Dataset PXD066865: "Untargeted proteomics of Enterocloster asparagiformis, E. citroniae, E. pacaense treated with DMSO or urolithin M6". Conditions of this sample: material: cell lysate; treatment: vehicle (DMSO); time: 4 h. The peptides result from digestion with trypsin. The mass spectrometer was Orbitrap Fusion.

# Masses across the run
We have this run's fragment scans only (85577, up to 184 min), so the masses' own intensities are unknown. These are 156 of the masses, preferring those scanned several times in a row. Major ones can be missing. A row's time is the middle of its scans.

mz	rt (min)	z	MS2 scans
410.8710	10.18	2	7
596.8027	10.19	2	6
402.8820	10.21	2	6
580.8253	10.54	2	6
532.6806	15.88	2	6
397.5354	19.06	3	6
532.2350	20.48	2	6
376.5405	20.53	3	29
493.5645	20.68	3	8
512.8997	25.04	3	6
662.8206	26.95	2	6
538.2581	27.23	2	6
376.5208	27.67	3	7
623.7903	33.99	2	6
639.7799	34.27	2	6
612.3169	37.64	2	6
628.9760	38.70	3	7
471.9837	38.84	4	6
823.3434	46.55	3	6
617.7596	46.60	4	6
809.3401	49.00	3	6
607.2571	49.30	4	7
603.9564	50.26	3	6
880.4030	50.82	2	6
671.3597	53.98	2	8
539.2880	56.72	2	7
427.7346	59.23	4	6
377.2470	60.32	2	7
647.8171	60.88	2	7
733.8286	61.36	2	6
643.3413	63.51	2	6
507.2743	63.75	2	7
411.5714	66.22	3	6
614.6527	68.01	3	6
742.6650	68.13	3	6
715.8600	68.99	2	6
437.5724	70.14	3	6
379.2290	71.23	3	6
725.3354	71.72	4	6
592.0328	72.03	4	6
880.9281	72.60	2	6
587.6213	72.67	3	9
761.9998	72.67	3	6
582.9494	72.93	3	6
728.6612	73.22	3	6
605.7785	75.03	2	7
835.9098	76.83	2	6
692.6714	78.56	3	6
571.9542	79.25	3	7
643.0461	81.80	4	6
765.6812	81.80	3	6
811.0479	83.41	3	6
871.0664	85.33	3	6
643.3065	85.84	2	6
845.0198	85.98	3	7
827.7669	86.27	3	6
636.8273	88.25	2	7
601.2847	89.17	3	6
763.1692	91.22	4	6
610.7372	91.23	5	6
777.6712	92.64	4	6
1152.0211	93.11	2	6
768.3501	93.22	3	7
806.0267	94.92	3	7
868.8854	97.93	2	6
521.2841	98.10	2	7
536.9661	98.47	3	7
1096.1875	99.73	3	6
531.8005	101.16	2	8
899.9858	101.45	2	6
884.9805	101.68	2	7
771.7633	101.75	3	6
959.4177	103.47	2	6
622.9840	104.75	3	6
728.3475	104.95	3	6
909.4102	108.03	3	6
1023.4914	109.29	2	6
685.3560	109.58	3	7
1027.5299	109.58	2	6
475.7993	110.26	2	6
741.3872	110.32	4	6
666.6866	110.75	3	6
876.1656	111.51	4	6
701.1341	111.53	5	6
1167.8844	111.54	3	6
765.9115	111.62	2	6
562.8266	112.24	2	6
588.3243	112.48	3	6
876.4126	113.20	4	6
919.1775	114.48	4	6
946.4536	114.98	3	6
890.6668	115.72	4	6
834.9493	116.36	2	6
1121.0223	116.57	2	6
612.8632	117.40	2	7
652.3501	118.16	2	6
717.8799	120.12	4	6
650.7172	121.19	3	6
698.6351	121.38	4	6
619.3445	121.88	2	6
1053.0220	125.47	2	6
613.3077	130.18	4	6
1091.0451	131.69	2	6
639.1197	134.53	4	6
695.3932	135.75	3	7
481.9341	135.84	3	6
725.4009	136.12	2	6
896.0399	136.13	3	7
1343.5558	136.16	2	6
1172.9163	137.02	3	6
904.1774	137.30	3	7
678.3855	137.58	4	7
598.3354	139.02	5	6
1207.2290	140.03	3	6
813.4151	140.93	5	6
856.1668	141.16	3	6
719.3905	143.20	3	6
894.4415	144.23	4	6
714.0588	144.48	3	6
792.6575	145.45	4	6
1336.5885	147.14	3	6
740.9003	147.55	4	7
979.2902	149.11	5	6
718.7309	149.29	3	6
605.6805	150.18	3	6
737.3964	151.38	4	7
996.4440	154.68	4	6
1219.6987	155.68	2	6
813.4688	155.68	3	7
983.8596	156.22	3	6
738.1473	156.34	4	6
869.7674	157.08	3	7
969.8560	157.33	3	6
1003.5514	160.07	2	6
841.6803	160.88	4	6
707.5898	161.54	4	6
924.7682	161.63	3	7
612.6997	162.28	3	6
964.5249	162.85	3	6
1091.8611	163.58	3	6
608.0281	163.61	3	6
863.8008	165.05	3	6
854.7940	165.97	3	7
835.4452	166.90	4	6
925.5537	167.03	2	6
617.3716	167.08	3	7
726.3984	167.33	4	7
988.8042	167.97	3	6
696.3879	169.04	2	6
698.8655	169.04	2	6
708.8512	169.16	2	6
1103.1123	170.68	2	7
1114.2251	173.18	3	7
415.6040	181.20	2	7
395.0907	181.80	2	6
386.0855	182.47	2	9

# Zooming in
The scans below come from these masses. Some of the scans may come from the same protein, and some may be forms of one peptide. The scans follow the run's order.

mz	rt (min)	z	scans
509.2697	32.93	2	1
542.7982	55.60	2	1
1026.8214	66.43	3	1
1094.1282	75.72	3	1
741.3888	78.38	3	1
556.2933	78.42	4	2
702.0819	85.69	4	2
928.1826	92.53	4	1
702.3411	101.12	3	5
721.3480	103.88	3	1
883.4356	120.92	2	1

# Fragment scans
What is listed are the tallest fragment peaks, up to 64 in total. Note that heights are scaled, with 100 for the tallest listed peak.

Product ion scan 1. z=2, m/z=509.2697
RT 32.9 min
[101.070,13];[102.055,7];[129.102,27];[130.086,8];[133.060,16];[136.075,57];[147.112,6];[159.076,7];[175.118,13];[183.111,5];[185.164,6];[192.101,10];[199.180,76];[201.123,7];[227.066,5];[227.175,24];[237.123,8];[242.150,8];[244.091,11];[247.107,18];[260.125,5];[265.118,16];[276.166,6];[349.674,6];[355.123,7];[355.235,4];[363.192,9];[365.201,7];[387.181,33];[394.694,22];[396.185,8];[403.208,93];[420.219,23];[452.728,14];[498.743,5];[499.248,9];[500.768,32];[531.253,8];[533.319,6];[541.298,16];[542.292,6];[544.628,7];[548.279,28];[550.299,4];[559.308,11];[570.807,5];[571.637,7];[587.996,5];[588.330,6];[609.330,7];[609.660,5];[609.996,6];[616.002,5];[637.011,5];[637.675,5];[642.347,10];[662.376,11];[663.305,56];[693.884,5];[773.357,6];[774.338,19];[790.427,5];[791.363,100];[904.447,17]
Hits:
- ILQDQGSTR (confidence 0.99)
From: Alpha,alpha-phosphotrehalase (treC, A0ABV1D0W0, Enterocloster hominis)
Marked peaks:
y7: 791.363
a2: 199.180
y6: 663.305
y7-H2O 2+: 387.181
y5: 548.279
b2: 227.175
y4: 420.219
y7-NH3: 774.338
y8: 904.447
y8 2+: 452.728
immonium Q: 101.070
y1: 175.118
int QD: 244.091
y5-NH3: 531.253
y7 2+: 396.185
int LQ: 242.150
y2: 276.166
y7-H2O: 773.357
b3: 355.235

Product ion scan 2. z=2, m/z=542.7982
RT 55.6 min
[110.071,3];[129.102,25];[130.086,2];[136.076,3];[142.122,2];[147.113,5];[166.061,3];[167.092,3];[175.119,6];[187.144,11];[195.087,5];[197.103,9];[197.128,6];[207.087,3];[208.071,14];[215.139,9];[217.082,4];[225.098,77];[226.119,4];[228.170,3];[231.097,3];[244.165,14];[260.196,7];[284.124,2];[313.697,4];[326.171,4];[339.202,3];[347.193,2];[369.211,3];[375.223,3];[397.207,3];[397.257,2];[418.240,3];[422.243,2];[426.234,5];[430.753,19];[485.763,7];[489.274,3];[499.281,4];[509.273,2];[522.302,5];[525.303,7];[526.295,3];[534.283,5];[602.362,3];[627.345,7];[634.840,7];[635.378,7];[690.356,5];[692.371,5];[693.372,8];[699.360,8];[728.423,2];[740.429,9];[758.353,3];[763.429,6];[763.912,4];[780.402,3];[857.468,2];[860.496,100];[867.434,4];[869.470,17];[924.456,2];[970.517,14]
Hits:
- SHPQILAYR (confidence 0.99)
From: Alpha,alpha-phosphotrehalase (treC, A0ABV1D0W0, Enterocloster hominis)
Marked peaks:
y7: 860.496
b2: 225.098
y7 2+: 430.753
a2: 197.103
y1: 175.119
prec-NH3 2+: 534.283
y4: 522.302
int PQ: 226.119
y8 2+: 499.281
b2-H2O: 207.087
immonium Y: 136.076
immonium H: 110.071
int PQI: 339.202
y7-NH3 2+: 422.243
Probably mixed in: ITELTEHLK (2+), giving y1 147.113, b2 215.139, y2 260.196, y3 397.257, y4 526.295, y5 627.345, y6 740.429, y7 869.470, y8 970.517

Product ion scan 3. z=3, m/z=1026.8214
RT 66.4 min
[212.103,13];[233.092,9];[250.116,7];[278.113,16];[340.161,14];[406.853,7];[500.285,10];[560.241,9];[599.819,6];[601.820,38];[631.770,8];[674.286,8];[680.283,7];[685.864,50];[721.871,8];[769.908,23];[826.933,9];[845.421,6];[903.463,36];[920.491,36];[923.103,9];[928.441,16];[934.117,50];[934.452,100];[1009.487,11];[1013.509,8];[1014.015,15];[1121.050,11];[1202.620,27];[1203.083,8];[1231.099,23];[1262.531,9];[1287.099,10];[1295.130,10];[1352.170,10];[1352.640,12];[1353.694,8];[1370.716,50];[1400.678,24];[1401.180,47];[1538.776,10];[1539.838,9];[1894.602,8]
Hits: unassigned

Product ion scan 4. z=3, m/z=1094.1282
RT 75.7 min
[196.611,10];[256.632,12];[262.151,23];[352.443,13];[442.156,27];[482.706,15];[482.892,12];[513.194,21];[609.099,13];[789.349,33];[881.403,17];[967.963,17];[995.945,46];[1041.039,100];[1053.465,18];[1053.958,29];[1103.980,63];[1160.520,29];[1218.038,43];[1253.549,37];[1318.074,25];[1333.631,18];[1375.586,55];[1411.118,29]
Hits:
- DGTDAADEADITDGGDALGTGNREQEGGSQDSR (confidence 0.90)
From: Alpha,alpha-phosphotrehalase (treC, A0ABV1D0W0, Enterocloster hominis)
Marked peaks:
y22 2+: 1103.980
y27 2+: 1375.586
y20 2+: 995.945
y24 2+: 1218.038
y25 2+: 1253.549
y15 2+: 789.349
y28 2+: 1411.118
y23 2+: 1160.520
y21 2+ isotope: 1053.958
b5-H2O: 442.156
y26 2+: 1318.074
y2: 262.151
b6-H2O: 513.194
y21 2+: 1053.465
y17 2+: 881.403

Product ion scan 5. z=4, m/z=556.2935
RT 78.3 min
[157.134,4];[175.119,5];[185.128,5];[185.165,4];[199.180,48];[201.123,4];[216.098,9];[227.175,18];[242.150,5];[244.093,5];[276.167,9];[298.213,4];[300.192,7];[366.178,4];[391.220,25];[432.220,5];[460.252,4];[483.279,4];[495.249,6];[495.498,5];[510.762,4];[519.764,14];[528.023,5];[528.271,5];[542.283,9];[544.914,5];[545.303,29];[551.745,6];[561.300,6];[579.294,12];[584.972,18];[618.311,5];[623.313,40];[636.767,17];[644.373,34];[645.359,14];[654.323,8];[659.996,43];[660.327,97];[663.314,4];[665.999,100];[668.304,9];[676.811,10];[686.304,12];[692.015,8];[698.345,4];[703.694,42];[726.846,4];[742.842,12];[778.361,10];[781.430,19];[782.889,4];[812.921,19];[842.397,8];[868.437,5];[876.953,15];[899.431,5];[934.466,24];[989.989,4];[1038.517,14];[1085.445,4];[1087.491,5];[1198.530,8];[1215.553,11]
Hits:
- ILQDQGSTREEAIHVLQER (confidence 0.99)
From: Alpha,alpha-phosphotrehalase (treC, A0ABV1D0W0, Enterocloster hominis)
Marked peaks:
y17 3+: 665.999
a2: 199.180
y18 3+: 703.694
y16 3+: 623.313
y5: 644.373
y4: 545.303
y6 2+: 391.220
y16 2+: 934.466
y6: 781.430
y14 2+: 812.921
y15 3+: 584.972
b2: 227.175
y15 2+: 876.953
y14 3+: 542.283
int QD-CO: 216.098
int LQ: 242.150
int QD: 244.093
int AI: 185.128
y1: 175.119
y15-NH3 2+: 868.437
y18 4+: 528.023
y3: 432.220
y18 4+ isotope: 528.271
y8 2+: 483.279
int AI-CO: 157.134
y17-NH3 2+: 989.989

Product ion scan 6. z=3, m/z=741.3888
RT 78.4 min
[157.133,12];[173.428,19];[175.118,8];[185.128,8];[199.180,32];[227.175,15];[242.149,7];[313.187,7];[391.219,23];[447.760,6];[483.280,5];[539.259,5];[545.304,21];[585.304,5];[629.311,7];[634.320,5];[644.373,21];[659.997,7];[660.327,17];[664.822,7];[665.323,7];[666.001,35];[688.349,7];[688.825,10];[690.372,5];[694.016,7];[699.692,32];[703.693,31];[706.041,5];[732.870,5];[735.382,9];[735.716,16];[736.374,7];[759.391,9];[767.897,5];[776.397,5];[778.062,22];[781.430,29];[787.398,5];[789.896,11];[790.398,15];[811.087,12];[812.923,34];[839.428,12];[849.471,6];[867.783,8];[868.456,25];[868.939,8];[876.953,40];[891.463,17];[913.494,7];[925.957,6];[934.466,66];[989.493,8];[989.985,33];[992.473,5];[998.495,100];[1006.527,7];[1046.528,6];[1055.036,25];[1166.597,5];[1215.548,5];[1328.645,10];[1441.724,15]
Same neutral mass as scan 5, in a different charge state and at about the same time. Shared peaks include that scan's y6, y6 2+, y8 2+, y14 2+, y15 2+, y16 2+, y17 3+ and y18 3+.
Hits:
- ILQDQGSTREEAIHVLQER (confidence 0.99)
From: Alpha,alpha-phosphotrehalase (treC, A0ABV1D0W0, Enterocloster hominis)
Marked peaks:
y17 2+: 998.495
y16 2+: 934.466
y15 2+: 876.953
y17 3+: 666.001
y14 2+: 812.923
y17-NH3 2+: 989.985
a2: 199.180
y18 3+: 703.693
y6: 781.430
y18 2+: 1055.036
y6 2+: 391.219
y4: 545.304
y5: 644.373
prec-NH3 3+: 735.716
b14 2+ isotope: 790.398
b13: 1441.724
b2: 227.175
int AI-CO: 157.133
b15 2+: 839.428
b14 2+: 789.896
b12: 1328.645
prec-H2O 3+: 735.382
y17-H2O 2+: 989.493
y1: 175.118
int AI: 185.128
b12 2+ isotope: 665.323
b12 2+: 664.822
int LQ: 242.149
b11 2+: 629.311
y7 2+: 447.760
y16-NH3 2+: 925.957
y18-NH3 2+: 1046.528
y11 2+: 690.372
y8 2+: 483.280

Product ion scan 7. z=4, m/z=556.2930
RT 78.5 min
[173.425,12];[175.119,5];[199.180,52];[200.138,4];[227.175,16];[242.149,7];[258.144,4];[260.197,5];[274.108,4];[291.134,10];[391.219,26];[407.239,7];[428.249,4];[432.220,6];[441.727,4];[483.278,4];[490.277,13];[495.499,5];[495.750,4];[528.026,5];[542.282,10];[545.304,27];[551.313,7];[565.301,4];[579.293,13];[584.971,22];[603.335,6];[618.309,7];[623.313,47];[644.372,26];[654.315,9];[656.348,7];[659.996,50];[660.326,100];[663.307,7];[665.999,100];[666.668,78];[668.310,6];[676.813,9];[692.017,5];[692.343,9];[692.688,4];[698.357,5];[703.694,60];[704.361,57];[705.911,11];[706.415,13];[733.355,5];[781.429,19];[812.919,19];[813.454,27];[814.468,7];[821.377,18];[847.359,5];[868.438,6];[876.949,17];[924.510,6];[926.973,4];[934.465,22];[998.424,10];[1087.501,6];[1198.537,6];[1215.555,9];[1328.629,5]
Same neutral mass as scan 6, in a different charge state and at about the same time. The peaks in common include scan 6's y6, y6 2+, y8 2+, y14 2+, y15 2+, y16 2+, y17 3+ and y18 3+.
Hits:
- ILQDQGSTREEAIHVLQER (confidence 0.99)
From: Alpha,alpha-phosphotrehalase (treC, A0ABV1D0W0, Enterocloster hominis)
Marked peaks:
y17 3+: 665.999
y18 3+: 703.694
a2: 199.180
y16 3+: 623.313
y4: 545.304
y5: 644.372
y6 2+: 391.219
y16 2+: 934.465
y15 3+: 584.971
y14 2+: 812.919
y6: 781.429
y15 2+: 876.949
b2: 227.175
y14 3+: 542.282
int LQ: 242.149
y15-NH3 2+: 868.438
y3: 432.220
y1: 175.119
y8 2+: 483.278

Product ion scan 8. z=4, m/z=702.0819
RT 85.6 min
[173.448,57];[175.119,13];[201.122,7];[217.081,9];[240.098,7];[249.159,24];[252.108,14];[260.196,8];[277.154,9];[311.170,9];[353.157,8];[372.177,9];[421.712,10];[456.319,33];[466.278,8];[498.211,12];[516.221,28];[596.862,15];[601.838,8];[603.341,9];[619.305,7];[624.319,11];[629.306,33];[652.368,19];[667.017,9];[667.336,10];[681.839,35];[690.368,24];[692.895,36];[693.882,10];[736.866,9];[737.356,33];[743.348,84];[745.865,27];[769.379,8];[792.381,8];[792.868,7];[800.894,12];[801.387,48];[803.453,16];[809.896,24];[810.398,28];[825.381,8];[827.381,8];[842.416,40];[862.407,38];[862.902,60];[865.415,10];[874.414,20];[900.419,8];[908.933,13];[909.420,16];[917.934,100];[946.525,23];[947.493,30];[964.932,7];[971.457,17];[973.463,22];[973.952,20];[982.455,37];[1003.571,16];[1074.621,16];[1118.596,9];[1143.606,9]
Hits:
- NHTYINVESEQQDEDSILSHYKR (confidence 0.99)
From: Alpha,alpha-phosphotrehalase (treC, A0ABV1D0W0, Enterocloster hominis)
Marked peaks:
y15 2+: 917.934
b6: 743.348
y13-NH3 2+: 801.387
b7: 842.416
y16 2+: 982.455
y11 2+: 681.839
y12-NH3 2+: 737.356
b5: 629.306
b4: 516.221
y13 2+ isotope: 810.398
y12 2+: 745.865
y5: 690.368
int YI-CO: 249.159
y13 2+: 809.896
y14 2+: 874.414
b8: 971.457
y8: 1003.571
y6: 803.453
y15-NH3 2+: 909.420
b2: 252.108
y15-H2O 2+: 908.933
y1: 175.119
y13-H2O 2+: 800.894
b4-H2O: 498.211
y10 2+: 624.319
b7 2+: 421.712
y14-H2O 2+: 865.415
y4: 603.341
b6 2+: 372.177
int YI: 277.154
int ES: 217.081
y9: 1118.596
y12-H2O 2+: 736.866
b3: 353.157
y3: 466.278
int SI: 201.122

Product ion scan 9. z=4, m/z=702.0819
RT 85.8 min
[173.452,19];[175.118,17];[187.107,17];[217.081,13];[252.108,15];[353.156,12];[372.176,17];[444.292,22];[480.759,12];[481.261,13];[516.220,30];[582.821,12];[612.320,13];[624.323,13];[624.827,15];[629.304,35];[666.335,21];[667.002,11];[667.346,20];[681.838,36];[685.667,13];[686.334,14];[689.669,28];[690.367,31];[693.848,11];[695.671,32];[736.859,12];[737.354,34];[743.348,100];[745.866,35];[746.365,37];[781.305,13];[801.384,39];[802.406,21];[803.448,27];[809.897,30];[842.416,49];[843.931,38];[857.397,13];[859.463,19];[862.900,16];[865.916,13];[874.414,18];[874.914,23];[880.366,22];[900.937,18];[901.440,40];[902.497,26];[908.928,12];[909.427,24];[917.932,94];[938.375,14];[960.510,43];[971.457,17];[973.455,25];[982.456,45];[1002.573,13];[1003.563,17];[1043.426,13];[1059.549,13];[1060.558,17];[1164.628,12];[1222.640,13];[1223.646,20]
Same precursor as scan 8 and at about the same time. The peaks in common include that scan's y8, y10 2+, y11 2+, y12 2+, y13 2+, y14 2+, y15 2+ and y16 2+.
Hits:
- NHTYINVESEQQDEDSILSHYKR (confidence 0.99)
From: Alpha,alpha-phosphotrehalase (treC, A0ABV1D0W0, Enterocloster hominis)
Marked peaks:
b6: 743.348
y15 2+: 917.932
b7: 842.416
y16 2+: 982.456
y13-NH3 2+: 801.384
y12 2+ isotope: 746.365
y11 2+: 681.838
b5: 629.304
y12 2+: 745.866
y12-NH3 2+: 737.354
y5: 690.367
y13 2+: 809.897
b4: 516.220
y6: 803.448
y16-H2O 2+: 973.455
y15-NH3 2+: 909.427
y14 2+ isotope: 874.914
y14 2+: 874.414
y8: 1003.563
b6 2+: 372.176
y1: 175.118
b8: 971.457
y10 2+ isotope: 624.827
b2: 252.108
int ES: 217.081
y10 2+: 624.323
b3: 353.156
y15-H2O 2+: 908.928
y12-H2O 2+: 736.859

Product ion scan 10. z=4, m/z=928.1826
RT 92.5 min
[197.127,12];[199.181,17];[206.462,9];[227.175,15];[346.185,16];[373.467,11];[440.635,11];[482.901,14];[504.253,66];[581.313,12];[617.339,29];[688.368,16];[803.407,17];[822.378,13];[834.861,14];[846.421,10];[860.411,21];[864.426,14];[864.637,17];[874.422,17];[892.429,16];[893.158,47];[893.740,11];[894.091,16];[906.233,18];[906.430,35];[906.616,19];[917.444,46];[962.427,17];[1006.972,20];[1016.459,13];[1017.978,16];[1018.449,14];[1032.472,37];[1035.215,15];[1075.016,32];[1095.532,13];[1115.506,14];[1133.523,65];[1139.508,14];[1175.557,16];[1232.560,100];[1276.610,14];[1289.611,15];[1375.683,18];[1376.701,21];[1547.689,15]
Hits:
- LLVSNYRDEADVKDGTDAADEADITDGGDALGTGNR (confidence 0.90)
From: Alpha,alpha-phosphotrehalase (treC, A0ABV1D0W0, Enterocloster hominis)
Marked peaks:
b23 2+: 1232.560
y5: 504.253
y12: 1133.523
y10: 917.444
y11: 1032.472
b20 2+: 1075.016
y6: 617.339
y9: 860.411
b12: 1375.683
a2: 199.181
y8: 803.407
y3: 346.185
y7: 688.368
b2: 227.175
b21 2+: 1139.508
y12-H2O: 1115.506
b11: 1276.610

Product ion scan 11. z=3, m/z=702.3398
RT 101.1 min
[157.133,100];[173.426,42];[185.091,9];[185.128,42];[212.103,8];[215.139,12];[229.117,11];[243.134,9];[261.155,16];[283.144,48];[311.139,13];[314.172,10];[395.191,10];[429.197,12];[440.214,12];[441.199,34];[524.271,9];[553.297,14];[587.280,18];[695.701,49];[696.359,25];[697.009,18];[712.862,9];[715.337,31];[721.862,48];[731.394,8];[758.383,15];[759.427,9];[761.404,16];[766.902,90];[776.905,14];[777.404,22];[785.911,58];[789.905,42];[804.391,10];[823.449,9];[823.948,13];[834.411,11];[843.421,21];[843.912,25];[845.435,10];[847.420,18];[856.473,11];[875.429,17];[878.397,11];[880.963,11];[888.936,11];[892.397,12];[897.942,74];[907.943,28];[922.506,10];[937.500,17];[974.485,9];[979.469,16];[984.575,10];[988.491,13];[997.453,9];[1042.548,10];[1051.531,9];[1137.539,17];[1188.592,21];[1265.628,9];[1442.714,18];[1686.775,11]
Hits:
- FYTDGPHVHEYLQELTR (confidence 0.99)
From: Alpha,alpha-phosphotrehalase (treC, A0ABV1D0W0, Enterocloster hominis)
Marked peaks:
y15 2+: 897.942
a2: 283.144
y13 2+: 789.905
y9: 1188.592
y14 2+: 847.420
y12 2+: 761.404
y16 2+: 979.469
b2: 311.139
y15-H2O 2+: 888.936
y7: 922.506
y8: 1051.531
y11 2+: 712.862
y6: 759.427
Probably mixed in: QTLDIPGIKYENIEEVNK (3+), giving y2 261.155, y6 731.394, y7 845.435, y8 974.485, y9 1137.539

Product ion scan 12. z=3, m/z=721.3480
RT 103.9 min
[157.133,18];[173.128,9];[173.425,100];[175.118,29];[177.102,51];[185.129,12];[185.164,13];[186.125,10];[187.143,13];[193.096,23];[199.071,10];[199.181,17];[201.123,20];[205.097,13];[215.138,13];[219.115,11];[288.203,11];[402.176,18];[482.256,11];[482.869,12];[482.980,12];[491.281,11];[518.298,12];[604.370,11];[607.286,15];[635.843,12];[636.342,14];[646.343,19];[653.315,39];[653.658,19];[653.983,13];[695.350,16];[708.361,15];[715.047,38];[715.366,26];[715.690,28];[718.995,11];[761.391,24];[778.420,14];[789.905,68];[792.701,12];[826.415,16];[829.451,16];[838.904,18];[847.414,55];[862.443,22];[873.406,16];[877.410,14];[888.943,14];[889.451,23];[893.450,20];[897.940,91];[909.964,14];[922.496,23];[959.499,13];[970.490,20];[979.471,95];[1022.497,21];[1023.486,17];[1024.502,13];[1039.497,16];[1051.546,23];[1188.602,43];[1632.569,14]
Relative to scan 11, this peptide measures about 57.02 Da heavier. Shared peaks include scan 11's y7, y8, y9, y12 2+, y13 2+, y14 2+, y15 2+ and y16 2+.
Hits:
- GFYTDGPHVHEYLQELTR (confidence 0.99)
From: Alpha,alpha-phosphotrehalase (treC, A0ABV1D0W0, Enterocloster hominis)
Marked peaks:
y16 2+: 979.471
y15 2+: 897.940
y13 2+: 789.905
y14 2+: 847.414
a2: 177.102
y9: 1188.602
y16 3+: 653.315
y1: 175.118
y12 2+: 761.391
y8: 1051.546
y7: 922.496
y15-H2O 2+ isotope: 889.451
y5: 646.343
y14-NH3 2+: 838.904
y15-H2O 2+: 888.943
b2: 205.097
int LT: 215.138
int LT-CO: 187.143
y4: 518.298
y3-H2O 2+: 186.125

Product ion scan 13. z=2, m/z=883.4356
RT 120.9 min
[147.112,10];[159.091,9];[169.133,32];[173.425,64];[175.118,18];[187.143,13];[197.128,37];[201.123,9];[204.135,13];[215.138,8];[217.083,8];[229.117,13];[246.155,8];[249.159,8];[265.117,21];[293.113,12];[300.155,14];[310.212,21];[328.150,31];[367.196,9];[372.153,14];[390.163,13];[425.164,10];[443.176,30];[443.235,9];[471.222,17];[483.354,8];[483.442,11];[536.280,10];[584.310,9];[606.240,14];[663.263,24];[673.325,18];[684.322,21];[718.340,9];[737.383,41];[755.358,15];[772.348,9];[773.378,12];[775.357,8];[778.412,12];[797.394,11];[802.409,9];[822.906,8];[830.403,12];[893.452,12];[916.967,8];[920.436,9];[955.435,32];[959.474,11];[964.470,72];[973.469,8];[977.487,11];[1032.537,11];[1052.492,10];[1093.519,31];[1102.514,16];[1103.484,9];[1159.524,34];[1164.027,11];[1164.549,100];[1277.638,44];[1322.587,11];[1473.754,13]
Hits:
- EYPVIAEGEIEFVDR (confidence 0.99)
From: Alpha,alpha-phosphotrehalase (treC, A0ABV1D0W0, Enterocloster hominis)
Marked peaks:
y10: 1164.549
y8: 964.470
y11: 1277.638
y13 2+: 737.383
y9: 1093.519
a2: 265.117
int PVI: 310.212
y1: 175.118
b4-H2O: 471.222
b3-H2O: 372.153
int GEI: 300.155
b3: 390.163
y13: 1473.754
y6: 778.412
b2: 293.113
y4: 536.280
b5-H2O: 584.310

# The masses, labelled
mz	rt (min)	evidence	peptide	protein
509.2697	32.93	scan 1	ILQDQGSTR	treC
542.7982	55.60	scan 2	SHPQILAYR	treC
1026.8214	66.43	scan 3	no label	-
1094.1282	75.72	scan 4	DGTDAADEADITDGGDALGTGNREQEGGSQDSR	treC
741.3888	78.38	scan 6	ILQDQGSTREEAIHVLQER	treC
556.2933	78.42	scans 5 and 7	ILQDQGSTREEAIHVLQER	treC
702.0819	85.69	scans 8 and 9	NHTYINVESEQQDEDSILSHYKR	treC
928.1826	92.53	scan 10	LLVSNYRDEADVKDGTDAADEADITDGGDALGTGNR	treC
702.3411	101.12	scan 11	FYTDGPHVHEYLQELTR	treC
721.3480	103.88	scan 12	GFYTDGPHVHEYLQELTR	treC
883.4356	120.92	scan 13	EYPVIAEGEIEFVDR	treC

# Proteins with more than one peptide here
- Scans 1, 2, 4, 5, 6, 7, 8, 9, 10, 11, 12 and 13: 9 peptides of Alpha,alpha-phosphotrehalase (treC, A0ABV1D0W0, Enterocloster hominis). These scans cover residues 217-234, 386-404, 435-457, 464-487 and 519-564 of its 581 residues.